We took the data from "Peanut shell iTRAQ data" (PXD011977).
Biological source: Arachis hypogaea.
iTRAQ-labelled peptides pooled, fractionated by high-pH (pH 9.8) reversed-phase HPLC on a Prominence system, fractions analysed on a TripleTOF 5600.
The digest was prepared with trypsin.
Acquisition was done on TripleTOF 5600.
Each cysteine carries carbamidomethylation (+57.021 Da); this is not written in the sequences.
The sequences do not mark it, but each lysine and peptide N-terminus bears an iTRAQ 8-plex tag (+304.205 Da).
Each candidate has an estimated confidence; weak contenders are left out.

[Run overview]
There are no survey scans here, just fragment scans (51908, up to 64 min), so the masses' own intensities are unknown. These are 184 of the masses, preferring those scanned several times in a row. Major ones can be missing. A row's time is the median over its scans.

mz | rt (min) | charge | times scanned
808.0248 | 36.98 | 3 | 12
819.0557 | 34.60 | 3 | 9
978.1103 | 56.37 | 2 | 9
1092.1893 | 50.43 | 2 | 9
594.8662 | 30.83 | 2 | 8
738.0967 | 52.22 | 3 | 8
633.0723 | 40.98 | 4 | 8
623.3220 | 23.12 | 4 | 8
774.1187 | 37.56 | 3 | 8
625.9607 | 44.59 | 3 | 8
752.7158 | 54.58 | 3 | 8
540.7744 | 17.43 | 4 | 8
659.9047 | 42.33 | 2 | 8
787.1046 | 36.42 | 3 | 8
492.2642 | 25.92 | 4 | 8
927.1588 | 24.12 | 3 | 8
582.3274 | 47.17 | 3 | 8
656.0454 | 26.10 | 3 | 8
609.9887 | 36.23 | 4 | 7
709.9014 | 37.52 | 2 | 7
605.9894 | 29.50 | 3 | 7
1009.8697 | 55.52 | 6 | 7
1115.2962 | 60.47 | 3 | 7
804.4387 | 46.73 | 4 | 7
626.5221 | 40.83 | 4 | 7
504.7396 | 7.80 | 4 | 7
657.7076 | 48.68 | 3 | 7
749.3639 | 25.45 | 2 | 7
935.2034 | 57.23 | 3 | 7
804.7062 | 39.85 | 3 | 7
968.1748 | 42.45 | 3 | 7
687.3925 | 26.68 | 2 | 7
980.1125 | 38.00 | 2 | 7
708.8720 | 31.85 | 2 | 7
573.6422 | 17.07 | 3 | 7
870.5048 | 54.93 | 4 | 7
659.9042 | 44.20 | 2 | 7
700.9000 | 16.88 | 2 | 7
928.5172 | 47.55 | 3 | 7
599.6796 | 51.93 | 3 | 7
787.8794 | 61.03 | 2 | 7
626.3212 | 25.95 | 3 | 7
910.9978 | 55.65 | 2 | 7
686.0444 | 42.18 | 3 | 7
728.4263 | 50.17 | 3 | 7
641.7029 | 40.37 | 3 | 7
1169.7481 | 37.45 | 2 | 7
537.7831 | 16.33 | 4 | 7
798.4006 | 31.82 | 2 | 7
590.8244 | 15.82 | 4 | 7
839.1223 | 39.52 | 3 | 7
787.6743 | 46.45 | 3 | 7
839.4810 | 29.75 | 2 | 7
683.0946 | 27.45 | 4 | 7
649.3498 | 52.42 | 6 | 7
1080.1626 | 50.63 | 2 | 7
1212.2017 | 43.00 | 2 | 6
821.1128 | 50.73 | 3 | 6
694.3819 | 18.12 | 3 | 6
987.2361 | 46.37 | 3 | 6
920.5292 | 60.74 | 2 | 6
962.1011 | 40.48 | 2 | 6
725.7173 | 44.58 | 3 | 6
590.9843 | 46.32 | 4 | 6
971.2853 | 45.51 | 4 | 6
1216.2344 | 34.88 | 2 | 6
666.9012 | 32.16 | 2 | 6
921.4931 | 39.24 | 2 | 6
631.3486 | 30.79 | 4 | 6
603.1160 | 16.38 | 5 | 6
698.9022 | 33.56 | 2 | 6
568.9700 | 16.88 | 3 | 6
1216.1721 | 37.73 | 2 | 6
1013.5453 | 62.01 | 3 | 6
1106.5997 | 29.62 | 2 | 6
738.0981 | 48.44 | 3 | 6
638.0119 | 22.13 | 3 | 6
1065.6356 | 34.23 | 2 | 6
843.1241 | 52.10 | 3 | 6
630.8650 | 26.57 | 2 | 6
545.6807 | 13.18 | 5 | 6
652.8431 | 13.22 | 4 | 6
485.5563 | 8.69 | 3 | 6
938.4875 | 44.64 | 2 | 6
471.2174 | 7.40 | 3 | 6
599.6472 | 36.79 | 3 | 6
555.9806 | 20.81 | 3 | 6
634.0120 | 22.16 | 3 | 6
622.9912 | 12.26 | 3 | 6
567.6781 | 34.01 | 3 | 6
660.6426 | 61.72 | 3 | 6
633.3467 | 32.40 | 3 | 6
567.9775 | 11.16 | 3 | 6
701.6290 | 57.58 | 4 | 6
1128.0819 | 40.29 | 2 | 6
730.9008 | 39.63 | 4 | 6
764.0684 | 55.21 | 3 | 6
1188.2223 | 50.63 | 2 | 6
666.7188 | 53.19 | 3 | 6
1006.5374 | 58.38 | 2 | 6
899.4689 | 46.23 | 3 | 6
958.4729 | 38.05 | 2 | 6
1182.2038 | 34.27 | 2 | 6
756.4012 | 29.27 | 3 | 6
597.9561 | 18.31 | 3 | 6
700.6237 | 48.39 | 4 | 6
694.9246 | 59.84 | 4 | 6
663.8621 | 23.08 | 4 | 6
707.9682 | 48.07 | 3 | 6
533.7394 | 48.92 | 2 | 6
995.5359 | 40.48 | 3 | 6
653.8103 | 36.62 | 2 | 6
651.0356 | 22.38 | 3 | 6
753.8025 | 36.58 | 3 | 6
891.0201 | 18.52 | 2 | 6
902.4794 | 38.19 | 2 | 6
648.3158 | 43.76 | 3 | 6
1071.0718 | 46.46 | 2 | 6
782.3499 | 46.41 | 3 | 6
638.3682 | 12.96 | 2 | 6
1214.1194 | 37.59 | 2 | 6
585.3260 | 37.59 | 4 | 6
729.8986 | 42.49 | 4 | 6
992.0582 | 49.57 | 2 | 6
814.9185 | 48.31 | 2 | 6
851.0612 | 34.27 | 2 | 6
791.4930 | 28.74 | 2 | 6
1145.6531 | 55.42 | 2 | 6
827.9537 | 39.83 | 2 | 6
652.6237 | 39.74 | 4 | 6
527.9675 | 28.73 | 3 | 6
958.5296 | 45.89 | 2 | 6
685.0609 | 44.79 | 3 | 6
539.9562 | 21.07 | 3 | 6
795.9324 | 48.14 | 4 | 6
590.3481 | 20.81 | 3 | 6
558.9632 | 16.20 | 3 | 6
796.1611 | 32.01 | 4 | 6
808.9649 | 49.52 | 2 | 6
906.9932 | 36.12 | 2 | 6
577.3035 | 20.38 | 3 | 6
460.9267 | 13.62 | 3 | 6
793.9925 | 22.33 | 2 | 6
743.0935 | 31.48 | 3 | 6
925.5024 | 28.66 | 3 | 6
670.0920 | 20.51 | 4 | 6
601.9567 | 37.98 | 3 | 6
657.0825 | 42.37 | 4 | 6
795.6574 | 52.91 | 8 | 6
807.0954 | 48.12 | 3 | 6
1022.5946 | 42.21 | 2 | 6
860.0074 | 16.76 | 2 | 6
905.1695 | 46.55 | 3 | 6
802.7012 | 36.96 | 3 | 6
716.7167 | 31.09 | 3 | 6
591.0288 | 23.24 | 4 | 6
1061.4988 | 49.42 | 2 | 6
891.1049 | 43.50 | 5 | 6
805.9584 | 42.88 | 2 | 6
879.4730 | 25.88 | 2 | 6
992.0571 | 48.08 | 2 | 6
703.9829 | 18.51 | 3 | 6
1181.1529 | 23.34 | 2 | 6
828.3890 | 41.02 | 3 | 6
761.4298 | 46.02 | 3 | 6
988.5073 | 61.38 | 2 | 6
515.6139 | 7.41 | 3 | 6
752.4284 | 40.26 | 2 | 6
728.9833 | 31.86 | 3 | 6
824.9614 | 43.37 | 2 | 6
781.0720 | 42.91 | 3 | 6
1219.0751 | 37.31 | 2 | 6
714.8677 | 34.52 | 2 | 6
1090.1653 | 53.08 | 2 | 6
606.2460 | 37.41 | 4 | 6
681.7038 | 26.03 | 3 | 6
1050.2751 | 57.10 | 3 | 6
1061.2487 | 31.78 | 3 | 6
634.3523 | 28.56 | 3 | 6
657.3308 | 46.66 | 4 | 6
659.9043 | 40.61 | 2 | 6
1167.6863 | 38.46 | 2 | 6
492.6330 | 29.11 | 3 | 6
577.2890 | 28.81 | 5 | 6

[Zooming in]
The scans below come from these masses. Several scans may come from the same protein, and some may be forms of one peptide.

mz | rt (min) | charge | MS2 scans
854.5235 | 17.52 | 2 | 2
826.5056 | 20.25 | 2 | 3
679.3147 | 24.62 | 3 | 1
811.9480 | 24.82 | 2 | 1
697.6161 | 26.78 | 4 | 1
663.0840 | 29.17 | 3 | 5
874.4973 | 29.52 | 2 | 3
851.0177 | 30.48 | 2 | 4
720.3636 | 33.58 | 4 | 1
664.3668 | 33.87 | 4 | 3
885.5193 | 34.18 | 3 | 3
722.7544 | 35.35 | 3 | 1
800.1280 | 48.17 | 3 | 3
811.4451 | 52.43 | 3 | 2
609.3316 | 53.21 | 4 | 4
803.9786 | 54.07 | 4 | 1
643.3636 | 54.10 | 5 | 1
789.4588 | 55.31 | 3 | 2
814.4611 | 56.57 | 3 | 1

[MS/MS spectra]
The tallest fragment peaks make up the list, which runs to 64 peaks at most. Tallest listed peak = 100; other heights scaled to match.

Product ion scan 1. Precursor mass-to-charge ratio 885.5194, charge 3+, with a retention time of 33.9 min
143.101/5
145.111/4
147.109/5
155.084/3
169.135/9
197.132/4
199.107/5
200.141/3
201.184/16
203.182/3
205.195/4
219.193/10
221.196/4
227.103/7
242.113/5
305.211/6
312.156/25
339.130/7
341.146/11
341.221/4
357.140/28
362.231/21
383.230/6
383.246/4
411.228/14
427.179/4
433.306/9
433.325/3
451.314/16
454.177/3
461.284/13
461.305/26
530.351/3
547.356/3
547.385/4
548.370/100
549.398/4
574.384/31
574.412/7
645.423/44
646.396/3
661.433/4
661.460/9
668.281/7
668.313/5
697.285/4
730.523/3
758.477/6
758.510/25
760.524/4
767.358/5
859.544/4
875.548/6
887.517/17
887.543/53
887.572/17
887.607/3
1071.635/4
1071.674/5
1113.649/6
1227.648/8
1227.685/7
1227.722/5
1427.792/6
Candidate sequences:
- GVLALEPENPGSDPVDVIPK (prob. 0.99)
Identified fragments:
548.370 y2
887.543 b6
645.423 b4
574.384 b3
357.140 int. PGSD
461.305 b2
758.510 b5
312.156 int. DPV
362.231 b1
451.314 y1
341.146 int. PEN
433.306 a2
661.460 y3
1227.685 b9
227.103 int. EP
875.548 y5
1113.649 b8
1427.792 y11
305.211 whole tag
242.113 int. PGS
1071.674 y7
199.107 int. EP-CO
760.524 y4
427.179 int. DPVD

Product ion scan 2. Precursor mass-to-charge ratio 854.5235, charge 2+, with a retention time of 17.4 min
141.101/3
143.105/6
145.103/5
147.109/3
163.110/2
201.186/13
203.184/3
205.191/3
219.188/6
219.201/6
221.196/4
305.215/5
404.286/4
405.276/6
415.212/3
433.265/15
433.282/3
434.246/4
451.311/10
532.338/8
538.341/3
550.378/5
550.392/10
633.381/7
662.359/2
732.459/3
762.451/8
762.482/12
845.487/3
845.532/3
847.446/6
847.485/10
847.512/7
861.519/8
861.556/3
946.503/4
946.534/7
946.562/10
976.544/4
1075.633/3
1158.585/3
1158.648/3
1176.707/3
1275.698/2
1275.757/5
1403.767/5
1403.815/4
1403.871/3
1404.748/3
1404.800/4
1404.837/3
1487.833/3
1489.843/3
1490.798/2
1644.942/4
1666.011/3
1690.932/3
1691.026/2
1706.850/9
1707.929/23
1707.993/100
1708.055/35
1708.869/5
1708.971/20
Candidate sequences:
- QVTVDVPDVK (prob. 0.99)
Identified fragments:
433.265 b1
762.482 y4
847.485 b5
451.311 y1
550.392 y2
946.562 b6
532.338 b2
861.519 y5
633.381 b3
405.276 a1
1275.757 y9
305.215 whole tag
976.544 y6
1158.648 b8
732.459 b4
1075.633 y7
845.487 precursor-H2O^2+

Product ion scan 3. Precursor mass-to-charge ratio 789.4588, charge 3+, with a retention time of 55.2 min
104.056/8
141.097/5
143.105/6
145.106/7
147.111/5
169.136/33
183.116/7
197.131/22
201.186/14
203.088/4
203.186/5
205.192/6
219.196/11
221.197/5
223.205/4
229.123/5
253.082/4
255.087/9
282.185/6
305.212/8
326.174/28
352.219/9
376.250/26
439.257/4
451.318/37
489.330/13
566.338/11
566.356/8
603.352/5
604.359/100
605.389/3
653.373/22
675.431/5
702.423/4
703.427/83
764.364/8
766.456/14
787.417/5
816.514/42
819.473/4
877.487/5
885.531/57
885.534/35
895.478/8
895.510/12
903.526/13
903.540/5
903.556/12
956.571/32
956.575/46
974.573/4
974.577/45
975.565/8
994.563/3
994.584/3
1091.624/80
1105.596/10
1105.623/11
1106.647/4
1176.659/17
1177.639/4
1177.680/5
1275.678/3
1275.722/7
Candidate sequences:
- ALDVLSAMAVPVELSDK (prob. 0.99)
Identified fragments:
604.359 b3
703.427 b4
1091.624 y7
974.577 b7
816.514 b5
451.318 y1
885.534 b6-H2O
956.571 b7-H2O
376.250 b1
653.373 y3
1176.659 b9
766.456 y4
489.330 b2
895.510 y5
566.338 y2
1105.623 b8
104.056 M immonium
305.212 whole tag
1275.722 b10
877.487 y5-H2O
903.540 b6
675.431 a4
439.257 y5-H2O^2+
994.563 y6

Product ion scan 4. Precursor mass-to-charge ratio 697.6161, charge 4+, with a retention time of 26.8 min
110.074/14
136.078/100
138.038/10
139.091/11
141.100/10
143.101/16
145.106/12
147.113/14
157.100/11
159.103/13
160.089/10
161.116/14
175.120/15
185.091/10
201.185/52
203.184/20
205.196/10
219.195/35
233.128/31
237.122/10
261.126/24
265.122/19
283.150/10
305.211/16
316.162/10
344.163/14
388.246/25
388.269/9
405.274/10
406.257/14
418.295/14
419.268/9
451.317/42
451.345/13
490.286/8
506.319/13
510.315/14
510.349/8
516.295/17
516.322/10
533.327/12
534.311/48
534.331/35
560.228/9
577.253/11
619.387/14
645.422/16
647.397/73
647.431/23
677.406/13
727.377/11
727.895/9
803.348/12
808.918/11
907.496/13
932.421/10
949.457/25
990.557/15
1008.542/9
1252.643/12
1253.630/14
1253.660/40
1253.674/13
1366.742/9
Candidate sequences:
- TQLPYTYYSLPYCRPEK (prob. 0.99)
Identified fragments:
136.078 Y immonium
647.397 b3
534.311 b2
451.317 y1
1253.660 y7
516.295 b2-H2O
305.211 whole tag
990.557 b6-H2O
406.257 b1
677.406 y3
907.496 b5
506.319 a2
803.348 int. PYCRPE
727.377 y9^2+
577.253 int. PYCR
808.918 y10^2+
1008.542 b6
1366.742 y8

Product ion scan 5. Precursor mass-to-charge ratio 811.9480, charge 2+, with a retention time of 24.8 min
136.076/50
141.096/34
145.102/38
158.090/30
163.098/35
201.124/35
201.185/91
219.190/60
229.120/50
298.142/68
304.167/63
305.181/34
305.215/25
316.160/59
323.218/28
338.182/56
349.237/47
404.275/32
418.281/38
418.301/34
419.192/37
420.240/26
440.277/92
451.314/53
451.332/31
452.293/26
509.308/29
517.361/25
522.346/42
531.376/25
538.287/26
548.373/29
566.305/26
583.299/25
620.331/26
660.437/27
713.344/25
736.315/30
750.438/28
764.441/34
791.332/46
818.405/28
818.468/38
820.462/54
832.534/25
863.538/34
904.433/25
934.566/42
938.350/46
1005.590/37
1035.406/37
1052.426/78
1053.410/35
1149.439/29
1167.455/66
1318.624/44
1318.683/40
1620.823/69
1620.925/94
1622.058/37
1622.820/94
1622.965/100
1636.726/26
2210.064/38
Candidate sequences:
- LIENLPEGDYR (prob. 0.90)
Identified fragments:
338.182 y2
136.076 Y immonium
418.301 b1
736.315 y6
158.090 y1-NH3
660.437 b3
305.215 whole tag
531.376 b2

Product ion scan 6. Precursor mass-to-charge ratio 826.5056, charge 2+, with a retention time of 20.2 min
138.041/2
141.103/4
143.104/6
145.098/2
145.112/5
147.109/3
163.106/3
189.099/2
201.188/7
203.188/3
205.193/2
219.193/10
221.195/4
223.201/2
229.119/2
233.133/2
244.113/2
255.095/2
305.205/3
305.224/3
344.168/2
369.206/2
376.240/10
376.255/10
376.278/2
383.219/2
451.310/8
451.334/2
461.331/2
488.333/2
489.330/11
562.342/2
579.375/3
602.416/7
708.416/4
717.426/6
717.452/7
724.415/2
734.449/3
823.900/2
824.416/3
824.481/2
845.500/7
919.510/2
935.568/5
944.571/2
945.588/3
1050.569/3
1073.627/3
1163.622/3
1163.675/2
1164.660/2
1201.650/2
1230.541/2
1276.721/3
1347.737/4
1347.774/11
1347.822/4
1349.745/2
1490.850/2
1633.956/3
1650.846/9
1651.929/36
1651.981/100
Candidate sequences:
- AILDQVEQK (prob. 0.99)
Identified fragments:
1651.981 precursor
489.330 b2
376.255 b1
451.310 y1
845.500 b5
602.416 b3
717.452 b4
708.416 y3
579.375 y2
1050.569 y6
1276.721 y8
1073.627 b7
1201.650 b8
562.342 y2-NH3
461.331 a2
944.571 b6
1163.675 y7

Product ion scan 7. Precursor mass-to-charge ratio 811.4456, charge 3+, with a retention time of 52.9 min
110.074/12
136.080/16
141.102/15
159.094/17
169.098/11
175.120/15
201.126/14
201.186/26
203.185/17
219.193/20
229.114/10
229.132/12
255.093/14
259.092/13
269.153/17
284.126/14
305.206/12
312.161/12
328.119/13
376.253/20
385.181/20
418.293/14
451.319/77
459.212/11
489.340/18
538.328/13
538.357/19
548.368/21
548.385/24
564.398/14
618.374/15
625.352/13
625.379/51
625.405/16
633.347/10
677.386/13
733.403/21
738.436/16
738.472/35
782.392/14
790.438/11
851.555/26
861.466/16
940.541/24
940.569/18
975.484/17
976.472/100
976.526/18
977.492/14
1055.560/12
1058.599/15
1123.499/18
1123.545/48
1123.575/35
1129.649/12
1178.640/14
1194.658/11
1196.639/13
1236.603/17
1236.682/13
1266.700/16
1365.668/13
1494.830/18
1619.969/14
Candidate sequences:
- AIEDGADFIETDILSSK (prob. 0.99)
Identified fragments:
976.472 b7
451.319 y1
625.379 y3
1123.545 b8
738.472 y4
851.555 y5
733.403 b4
376.253 b1
538.357 y2
489.340 b2
861.466 b6
618.374 b3
1178.640 y8-H2O
1365.668 b10
459.212 int. IETD
790.438 b5

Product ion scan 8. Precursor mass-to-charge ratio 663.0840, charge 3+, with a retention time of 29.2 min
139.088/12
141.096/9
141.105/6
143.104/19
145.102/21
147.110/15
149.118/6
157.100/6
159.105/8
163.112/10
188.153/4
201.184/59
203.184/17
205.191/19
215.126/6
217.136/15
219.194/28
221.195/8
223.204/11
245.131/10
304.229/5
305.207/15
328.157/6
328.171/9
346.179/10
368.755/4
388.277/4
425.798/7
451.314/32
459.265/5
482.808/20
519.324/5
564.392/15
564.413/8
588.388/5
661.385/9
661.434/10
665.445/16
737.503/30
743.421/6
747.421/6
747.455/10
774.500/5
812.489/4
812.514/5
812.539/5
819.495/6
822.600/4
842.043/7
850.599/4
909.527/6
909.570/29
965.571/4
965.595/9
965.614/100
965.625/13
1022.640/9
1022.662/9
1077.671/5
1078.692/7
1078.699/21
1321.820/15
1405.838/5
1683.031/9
Candidate sequences:
- KLDLPFTLK (prob. 0.99)
Identified fragments:
451.314 y1
737.503 b1
909.570 y5
1078.699 b4
665.445 y3
564.392 y2
965.625 b3
1022.662 y6
425.798 b2^2+
1405.838 b7-H2O
588.388 b5^2+
812.514 y4
822.600 a2
850.599 b2

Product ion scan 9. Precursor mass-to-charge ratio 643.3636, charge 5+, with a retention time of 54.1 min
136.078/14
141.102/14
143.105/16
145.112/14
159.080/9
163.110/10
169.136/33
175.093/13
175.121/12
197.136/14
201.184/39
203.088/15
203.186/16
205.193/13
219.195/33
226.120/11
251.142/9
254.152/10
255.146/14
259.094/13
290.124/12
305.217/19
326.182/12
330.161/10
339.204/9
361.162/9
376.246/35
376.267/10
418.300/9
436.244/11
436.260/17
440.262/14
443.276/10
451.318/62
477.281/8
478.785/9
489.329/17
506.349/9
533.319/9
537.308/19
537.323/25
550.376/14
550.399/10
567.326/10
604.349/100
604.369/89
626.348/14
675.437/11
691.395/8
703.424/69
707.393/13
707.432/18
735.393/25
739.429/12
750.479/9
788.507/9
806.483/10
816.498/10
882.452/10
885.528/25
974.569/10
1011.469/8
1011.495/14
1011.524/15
Relative to scan 3, this peptide measures about 846.43 Da heavier. The peaks in common include scan 3's b1, b2, b3, b4, b5, b7 and y1.
Candidate sequences:
- ALDVLSAMAVPVELSDKDSLVK (prob. 0.90)
Identified fragments:
604.369 b3
703.424 b4
451.318 y1
376.246 b1
885.528 b6-H2O
489.329 b2
550.376 y2
974.569 b7
330.161 int. ELS
816.498 b5
788.507 a5

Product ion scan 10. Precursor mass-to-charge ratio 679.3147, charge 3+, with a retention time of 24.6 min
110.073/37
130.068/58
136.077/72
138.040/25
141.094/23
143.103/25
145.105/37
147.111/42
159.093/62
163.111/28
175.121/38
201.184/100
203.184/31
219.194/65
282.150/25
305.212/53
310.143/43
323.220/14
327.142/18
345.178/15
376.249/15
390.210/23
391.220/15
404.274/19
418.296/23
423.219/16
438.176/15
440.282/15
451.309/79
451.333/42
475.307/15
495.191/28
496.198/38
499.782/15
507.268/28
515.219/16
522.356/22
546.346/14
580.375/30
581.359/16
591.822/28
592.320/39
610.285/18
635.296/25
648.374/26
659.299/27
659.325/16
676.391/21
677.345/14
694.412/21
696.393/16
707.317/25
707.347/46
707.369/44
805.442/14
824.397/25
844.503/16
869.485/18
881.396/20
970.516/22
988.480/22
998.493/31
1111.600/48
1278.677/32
Candidate sequences:
- SDTSEGWDFPGYGASR (prob. 0.90)
Identified fragments:
136.077 Y immonium
159.093 W immonium
305.212 whole tag
707.347 y7
175.121 y1
507.268 b2
824.397 b5
390.210 y4
610.285 y6
345.178 y7-H2O^2+
677.345 b4-H2O

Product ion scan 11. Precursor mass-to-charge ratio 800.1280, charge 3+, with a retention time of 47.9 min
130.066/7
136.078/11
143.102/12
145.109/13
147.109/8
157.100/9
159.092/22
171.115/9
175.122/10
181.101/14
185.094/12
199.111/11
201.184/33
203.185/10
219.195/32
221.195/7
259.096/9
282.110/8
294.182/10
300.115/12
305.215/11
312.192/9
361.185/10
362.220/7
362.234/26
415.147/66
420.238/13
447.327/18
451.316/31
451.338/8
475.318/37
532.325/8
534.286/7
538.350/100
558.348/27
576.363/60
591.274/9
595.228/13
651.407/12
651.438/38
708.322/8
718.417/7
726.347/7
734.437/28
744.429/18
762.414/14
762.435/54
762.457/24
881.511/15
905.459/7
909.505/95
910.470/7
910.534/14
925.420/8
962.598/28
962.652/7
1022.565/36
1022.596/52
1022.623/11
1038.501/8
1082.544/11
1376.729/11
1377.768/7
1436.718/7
Candidate sequences:
- GLTWFIPSDDPTLISK (prob. 0.99)
Identified fragments:
538.350 y2
909.505 b5
415.147 int. PSDD
576.363 b3
762.435 b4
1022.596 b6
651.438 y3
475.318 b2
451.316 y1
558.348 b3-H2O
362.234 b1
159.092 W immonium
744.429 b4-H2O
447.327 a2
881.511 a5
294.182 int. PTL-H2O
312.192 int. PTL
1436.718 b10

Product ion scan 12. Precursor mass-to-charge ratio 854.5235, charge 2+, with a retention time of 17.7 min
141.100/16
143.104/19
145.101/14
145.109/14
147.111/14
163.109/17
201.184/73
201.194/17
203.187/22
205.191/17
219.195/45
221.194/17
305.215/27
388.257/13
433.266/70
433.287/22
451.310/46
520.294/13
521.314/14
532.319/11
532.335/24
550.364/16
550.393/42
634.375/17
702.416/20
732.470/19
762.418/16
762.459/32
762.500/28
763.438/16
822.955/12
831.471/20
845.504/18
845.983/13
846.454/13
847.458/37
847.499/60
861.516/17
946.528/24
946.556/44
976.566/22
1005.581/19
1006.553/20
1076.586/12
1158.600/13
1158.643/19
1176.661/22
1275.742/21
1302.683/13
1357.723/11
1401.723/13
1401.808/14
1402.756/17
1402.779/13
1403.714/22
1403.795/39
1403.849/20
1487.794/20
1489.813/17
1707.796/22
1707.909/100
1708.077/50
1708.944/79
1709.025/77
Same precursor as scan 2 and at about the same time. Shared peaks include that scan's b4, b5, b6, b8, y1, y2, y6 and y9.
Candidate sequences:
- QVTVDVPDVK (prob. 0.99)
Identified fragments:
433.266 b1
847.499 b5
451.310 y1
946.556 b6
550.393 y2
762.459 y4
305.215 whole tag
532.335 b2
976.566 y6
1176.661 y8
1275.742 y9
732.470 b4
1158.643 b8
845.504 precursor-H2O^2+
845.983 precursor-NH3^2+

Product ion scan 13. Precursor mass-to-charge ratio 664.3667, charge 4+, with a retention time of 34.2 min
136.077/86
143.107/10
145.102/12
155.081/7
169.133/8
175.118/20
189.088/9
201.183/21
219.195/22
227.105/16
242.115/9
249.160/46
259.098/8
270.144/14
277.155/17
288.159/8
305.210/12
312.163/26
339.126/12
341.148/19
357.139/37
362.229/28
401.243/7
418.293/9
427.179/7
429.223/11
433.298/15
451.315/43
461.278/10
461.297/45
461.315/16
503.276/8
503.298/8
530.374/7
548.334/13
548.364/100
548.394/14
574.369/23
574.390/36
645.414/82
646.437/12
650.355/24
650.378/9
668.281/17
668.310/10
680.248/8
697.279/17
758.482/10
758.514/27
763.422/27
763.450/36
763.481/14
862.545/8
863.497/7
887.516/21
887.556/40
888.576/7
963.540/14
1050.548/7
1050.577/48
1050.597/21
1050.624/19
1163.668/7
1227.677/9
Same neutral mass as scan 1, at another charge and at about the same time. Shared peaks include scan 1's b2, b3, b4, b5, b6, b9, y1 and y2.
Candidate sequences:
- GVLALEPENPGSDPVDVIPK (prob. 0.90)
Identified fragments:
548.364 y2
645.414 b4
461.297 b2
451.315 y1
887.556 b6
357.139 int. PGSD
574.390 b3
362.229 b1
758.514 b5
433.298 a2
305.210 whole tag
1227.677 b9
427.179 int. DPVD

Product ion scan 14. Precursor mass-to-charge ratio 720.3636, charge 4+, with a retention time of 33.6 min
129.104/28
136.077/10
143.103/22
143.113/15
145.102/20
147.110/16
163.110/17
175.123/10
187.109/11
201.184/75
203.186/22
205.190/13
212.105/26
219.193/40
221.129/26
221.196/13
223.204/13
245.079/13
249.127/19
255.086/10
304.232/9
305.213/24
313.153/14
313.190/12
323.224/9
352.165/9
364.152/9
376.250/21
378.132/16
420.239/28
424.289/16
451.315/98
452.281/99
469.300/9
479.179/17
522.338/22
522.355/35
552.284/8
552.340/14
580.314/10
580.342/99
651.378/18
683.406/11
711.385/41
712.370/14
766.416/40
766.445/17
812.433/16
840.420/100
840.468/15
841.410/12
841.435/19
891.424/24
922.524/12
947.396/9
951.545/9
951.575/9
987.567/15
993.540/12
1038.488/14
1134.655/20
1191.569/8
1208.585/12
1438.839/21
Candidate sequences:
- FQMEPNTGVTFDDVAGVDEAK (prob. 0.90)
Identified fragments:
840.420 b4
580.342 b2
452.281 b1
451.315 y1
711.385 b3
766.416 y4
522.355 y2
305.213 whole tag
479.179 int. TFDD
812.433 a4
424.289 a1
378.132 int. FDD
313.153 int. PNT
552.340 a2
922.524 y6
993.540 y7
364.152 int. TFD
1191.569 b8-H2O

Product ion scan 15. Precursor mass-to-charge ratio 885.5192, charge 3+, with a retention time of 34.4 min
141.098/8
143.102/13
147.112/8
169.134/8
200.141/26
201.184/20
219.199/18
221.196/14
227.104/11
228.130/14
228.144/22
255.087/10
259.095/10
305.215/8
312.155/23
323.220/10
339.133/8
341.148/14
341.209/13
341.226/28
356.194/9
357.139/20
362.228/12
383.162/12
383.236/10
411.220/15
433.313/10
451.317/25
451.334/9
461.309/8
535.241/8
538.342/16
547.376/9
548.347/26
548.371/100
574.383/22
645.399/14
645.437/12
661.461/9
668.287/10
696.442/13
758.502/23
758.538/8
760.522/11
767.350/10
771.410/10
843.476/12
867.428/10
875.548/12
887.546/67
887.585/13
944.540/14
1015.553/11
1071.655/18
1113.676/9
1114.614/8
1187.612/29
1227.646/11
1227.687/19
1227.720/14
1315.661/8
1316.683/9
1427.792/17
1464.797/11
Same precursor as scan 1 and at about the same time. Shared peaks include scan 1's b9, y1, y2, y3, y4, y5, y7 and y11.
Candidate sequences:
- GVLALEPENPGSDPVDVIPK (prob. 0.99)
Identified fragments:
548.371 y2
887.546 b6
451.317 y1
758.502 b5
312.155 int. DPV
574.383 b3
357.139 int. PGSD
1227.687 b9
1071.655 y7
1427.792 y11
411.220 int. ALEP
362.228 b1
875.548 y5
760.522 y4
433.313 a2
661.461 y3
305.215 whole tag
461.309 b2

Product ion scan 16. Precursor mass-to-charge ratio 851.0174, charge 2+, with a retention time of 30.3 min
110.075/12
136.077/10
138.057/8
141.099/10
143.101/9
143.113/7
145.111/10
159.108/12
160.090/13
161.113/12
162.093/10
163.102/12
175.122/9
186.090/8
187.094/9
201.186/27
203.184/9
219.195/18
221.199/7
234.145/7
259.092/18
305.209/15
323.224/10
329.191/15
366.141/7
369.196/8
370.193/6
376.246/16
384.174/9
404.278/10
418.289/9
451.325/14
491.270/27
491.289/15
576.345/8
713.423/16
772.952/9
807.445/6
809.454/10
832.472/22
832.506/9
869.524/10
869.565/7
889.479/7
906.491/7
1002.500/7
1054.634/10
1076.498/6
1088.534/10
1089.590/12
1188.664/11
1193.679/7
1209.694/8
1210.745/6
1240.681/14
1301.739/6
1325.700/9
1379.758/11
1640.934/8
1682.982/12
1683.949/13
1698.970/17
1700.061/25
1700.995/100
Candidate sequences:
- ADILDSALLRPGR (prob. 0.90)
Identified fragments:
491.270 b2
832.472 b5
376.246 b1
305.209 whole tag
329.191 y3
869.524 y8
1193.679 y11-NH3

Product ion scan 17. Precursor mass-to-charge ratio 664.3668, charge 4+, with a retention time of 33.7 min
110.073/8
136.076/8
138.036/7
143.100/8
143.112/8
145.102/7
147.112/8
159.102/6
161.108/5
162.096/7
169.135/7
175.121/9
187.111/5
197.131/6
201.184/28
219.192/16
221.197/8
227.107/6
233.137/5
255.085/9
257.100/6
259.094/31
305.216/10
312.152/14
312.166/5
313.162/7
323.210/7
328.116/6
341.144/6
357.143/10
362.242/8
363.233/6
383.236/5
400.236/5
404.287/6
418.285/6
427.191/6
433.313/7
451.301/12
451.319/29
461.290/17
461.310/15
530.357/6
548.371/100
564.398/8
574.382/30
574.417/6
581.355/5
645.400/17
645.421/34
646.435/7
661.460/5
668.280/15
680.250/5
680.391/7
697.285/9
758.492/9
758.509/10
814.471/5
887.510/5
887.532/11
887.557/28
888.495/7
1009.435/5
The same precursor as scan 13 and at about the same time. Recurring here: scan 13's b3, b4, b5, b6, y1 and y2.
Candidate sequences:
- GVLALEPENPGSDPVDVIPK (prob. 0.90)
Identified fragments:
548.371 y2
645.421 b4
574.382 b3
451.319 y1
887.557 b6
461.310 b2
758.509 b5
305.216 whole tag
357.143 int. PGSD
433.313 a2
341.144 int. PEN
530.357 y2-H2O
661.460 y3

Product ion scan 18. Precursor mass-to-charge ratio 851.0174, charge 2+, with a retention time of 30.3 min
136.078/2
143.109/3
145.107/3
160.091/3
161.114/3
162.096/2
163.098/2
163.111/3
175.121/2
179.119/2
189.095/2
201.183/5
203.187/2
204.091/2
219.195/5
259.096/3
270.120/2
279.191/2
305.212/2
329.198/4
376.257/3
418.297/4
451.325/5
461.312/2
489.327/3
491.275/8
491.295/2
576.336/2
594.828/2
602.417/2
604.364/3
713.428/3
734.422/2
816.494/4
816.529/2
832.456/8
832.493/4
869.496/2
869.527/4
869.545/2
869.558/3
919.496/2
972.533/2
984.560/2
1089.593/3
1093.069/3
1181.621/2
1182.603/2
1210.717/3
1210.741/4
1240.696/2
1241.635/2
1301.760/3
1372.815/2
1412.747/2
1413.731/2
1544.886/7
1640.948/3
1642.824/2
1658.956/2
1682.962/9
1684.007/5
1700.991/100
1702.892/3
Same precursor as scan 16 and at about the same time. Shared peaks include that scan's b2, b5, y3 and y8.
Candidate sequences:
- ADILDSALLRPGR (prob. 0.90)
Identified fragments:
1700.991 precursor
491.275 b2
832.456 b5
869.527 y8
329.198 y3
604.364 b3
376.257 b1
1210.717 y11
175.121 y1
984.560 y9
919.496 b6
305.212 whole tag
1372.815 b10
972.533 b7-H2O

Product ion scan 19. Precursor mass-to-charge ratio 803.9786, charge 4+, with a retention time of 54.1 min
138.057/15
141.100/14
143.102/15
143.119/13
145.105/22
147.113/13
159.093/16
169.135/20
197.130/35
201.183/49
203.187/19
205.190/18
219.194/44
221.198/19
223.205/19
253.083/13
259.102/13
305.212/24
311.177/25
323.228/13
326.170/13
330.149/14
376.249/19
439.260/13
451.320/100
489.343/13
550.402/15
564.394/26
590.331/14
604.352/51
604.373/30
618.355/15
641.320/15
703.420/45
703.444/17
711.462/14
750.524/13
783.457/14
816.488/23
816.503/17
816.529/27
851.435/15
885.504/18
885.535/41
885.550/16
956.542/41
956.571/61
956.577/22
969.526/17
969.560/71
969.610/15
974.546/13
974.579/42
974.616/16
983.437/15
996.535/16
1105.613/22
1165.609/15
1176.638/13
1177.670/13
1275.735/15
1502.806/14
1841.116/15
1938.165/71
Same neutral mass as scan 9, at another charge and at about the same time. The peaks in common include scan 9's b1, b4, b5, b7 and y1.
Candidate sequences:
- ALDVLSAMAVPVELSDKDSLVK (prob. 0.98)
Identified fragments:
451.320 y1
969.560 y12^2+
1938.165 y12
956.571 b7-H2O
604.352 b3
703.420 b4
974.579 b7
885.535 b6-H2O
305.212 whole tag
1105.613 b8
376.249 b1
816.503 b5
1841.116 y11
1275.735 b10
489.343 b2
326.170 int. PVE
1176.638 b9

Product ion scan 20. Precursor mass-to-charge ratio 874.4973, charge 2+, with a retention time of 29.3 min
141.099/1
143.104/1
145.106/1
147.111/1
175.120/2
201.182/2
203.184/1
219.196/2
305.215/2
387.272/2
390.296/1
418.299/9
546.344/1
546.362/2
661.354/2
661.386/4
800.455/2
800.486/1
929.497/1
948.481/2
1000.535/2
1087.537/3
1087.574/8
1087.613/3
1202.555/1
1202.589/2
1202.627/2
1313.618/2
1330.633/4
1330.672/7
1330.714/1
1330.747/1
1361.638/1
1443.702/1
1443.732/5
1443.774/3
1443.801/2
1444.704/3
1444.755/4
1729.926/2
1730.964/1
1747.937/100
Candidate sequences:
- IQDSAENLGEVLR (prob. 0.99)
Identified fragments:
418.299 b1
1087.574 y10
1330.672 y12
1443.732 b11-NH3
661.386 b3
175.120 y1
800.455 y7
305.215 whole tag
1202.589 y11
1313.618 y12-NH3
1000.535 y9
387.272 y3
948.481 b6
546.362 b2
929.497 y8
390.296 a1

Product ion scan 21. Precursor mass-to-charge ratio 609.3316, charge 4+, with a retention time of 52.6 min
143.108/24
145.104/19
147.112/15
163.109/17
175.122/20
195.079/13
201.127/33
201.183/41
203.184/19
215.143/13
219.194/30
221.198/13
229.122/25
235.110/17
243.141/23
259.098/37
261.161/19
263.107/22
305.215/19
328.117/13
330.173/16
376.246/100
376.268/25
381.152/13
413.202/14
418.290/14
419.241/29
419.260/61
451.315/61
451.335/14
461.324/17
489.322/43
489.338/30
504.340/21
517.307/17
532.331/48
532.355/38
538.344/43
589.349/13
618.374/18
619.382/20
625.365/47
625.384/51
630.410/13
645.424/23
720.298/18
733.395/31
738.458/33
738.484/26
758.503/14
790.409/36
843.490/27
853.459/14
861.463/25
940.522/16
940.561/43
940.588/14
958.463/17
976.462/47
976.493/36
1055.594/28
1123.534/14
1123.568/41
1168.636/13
Candidate sequences:
- AIEDGADFIETDILSSK as its M+2 isotope (prob. 0.99)
Identified fragments:
376.246 b1
451.315 y1
625.384 y3
538.344 y2
1123.568 b8
976.493 b7
790.409 b5
738.458 y4
733.395 b4
489.338 b2
861.463 b6
619.382 b3 iso1
261.161 y2-NH3^2+
618.374 b3
958.463 b7-H2O

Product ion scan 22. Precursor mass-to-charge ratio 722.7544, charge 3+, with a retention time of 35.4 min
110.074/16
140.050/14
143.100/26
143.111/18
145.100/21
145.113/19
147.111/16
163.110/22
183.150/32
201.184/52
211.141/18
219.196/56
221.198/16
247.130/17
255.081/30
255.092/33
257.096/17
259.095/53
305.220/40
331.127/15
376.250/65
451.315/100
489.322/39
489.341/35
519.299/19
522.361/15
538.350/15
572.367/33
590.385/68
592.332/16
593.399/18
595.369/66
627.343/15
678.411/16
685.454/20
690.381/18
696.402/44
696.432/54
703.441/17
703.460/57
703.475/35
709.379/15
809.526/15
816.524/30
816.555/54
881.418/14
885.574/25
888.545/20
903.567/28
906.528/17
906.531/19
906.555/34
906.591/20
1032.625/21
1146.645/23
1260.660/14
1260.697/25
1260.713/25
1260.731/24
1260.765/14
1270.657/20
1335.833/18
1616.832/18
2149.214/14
Candidate sequences:
- AITILSENNPLTGSK (prob. 0.99)
Identified fragments:
451.315 y1
590.385 b3
595.369 y3
376.250 b1
703.460 b4
696.432 y4
816.555 b5
489.341 b2
906.555 y6
572.367 b3-H2O
903.567 b6
1260.713 b9
885.574 b6-H2O
1146.645 b8
1032.625 b7
888.545 y6-H2O
685.454 b4-H2O
678.411 y4-H2O
331.127 int. SEN
538.350 y2

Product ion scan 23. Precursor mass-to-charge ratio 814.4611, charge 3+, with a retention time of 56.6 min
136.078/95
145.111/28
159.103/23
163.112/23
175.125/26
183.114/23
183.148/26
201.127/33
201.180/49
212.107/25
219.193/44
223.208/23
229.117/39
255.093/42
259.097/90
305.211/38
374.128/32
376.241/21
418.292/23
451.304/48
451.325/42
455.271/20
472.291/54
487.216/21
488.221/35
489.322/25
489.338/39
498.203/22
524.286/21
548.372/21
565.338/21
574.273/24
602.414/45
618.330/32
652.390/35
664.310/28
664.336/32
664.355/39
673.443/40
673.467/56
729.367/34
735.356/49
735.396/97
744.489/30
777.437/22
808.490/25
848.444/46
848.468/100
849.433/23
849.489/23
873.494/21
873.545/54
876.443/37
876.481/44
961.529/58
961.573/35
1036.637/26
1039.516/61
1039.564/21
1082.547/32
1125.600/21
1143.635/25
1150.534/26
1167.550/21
Candidate sequences:
- TEEAILISLQYFQEPISR (prob. 0.90)
Identified fragments:
848.468 b5
735.396 b4
136.078 Y immonium
1039.516 y8
472.291 y4
664.355 b3
876.443 y7
1150.534 y9-NH3
1143.635 b8-H2O

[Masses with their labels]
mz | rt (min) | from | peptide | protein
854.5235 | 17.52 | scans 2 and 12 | QVTVDVPDVK | AAA+ ATPase domain-containing protein (A0A445DM32)
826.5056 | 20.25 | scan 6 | AILDQVEQK | Putative stilbene synthase 2 (P20077)
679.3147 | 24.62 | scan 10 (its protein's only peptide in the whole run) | SDTSEGWDFPGYGASR | TOG domain-containing protein (A0A445ALY6) (rests on one peptide)
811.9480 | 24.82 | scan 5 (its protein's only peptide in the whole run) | LIENLPEGDYR | SWIM-type domain-containing protein (A0A445DAI2) (rests on one peptide)
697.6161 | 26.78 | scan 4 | TQLPYTYYSLPYCRPEK | Transmembrane 9 superfamily member (A0A444X5Y2)
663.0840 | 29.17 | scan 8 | KLDLPFTLK | Tyrosinase copper-binding domain-containing protein (A0A445DP80)
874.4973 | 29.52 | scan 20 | IQDSAENLGEVLR | Transmembrane 9 superfamily member (A0A444X5Y2)
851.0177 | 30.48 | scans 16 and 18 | ADILDSALLRPGR | AAA+ ATPase domain-containing protein (A0A445DM32)
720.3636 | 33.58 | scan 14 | FQMEPNTGVTFDDVAGVDEAK | AAA+ ATPase domain-containing protein (A0A445DM32)
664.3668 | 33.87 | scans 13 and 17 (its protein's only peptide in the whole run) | GVLALEPENPGSDPVDVIPK | Dipeptidylpeptidase IV N-terminal domain-containing protein (A0A445EX19) (rests on one peptide)
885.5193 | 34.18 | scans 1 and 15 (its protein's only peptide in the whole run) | GVLALEPENPGSDPVDVIPK | Dipeptidylpeptidase IV N-terminal domain-containing protein (A0A445EX19) (rests on one peptide)
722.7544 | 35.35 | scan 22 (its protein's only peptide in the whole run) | AITILSENNPLTGSK | Peroxidase (A0A445AXH1) (rests on one peptide)
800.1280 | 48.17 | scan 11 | GLTWFIPSDDPTLISK | AAA+ ATPase domain-containing protein (A0A445DM32)
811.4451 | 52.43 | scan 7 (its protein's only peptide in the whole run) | AIEDGADFIETDILSSK | glycerophosphodiester phosphodiesterase (A0A445EJY1) (rests on one peptide)
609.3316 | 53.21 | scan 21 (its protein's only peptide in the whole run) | AIEDGADFIETDILSSK as its M+2 isotope | glycerophosphodiester phosphodiesterase (A0A445EJY1) (rests on one peptide)
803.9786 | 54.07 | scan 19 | ALDVLSAMAVPVELSDKDSLVK | T-complex protein 1 subunit delta (A0A444ZUB2)
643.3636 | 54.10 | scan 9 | ALDVLSAMAVPVELSDKDSLVK | T-complex protein 1 subunit delta (A0A444ZUB2)
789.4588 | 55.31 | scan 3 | ALDVLSAMAVPVELSDK | T-complex protein 1 subunit delta (A0A444ZUB2)
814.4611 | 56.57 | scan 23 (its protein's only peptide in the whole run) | TEEAILISLQYFQEPISR | RNA methyltransferase (A0A6B9VEQ3) (rests on one peptide)

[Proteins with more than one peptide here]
- Scans 2, 11, 12, 14, 16 and 18: 4 peptides of AAA+ ATPase domain-containing protein (Ahy_A03g010386, A0A445DM32). These scans cover residues 227-247, 386-398, 402-411 and 529-544 of its 700 residues.
- Scans 3, 9 and 19: 2 peptides of T-complex protein 1 subunit delta (Ahy_B03g062418, A0A444ZUB2). These scans cover residues 138-159 of its 534 residues.
- Scans 4 and 20: 2 peptides of Transmembrane 9 superfamily member (Ahy_B10g104621, A0A444X5Y2). These scans cover residues 54-83 of its 639 residues.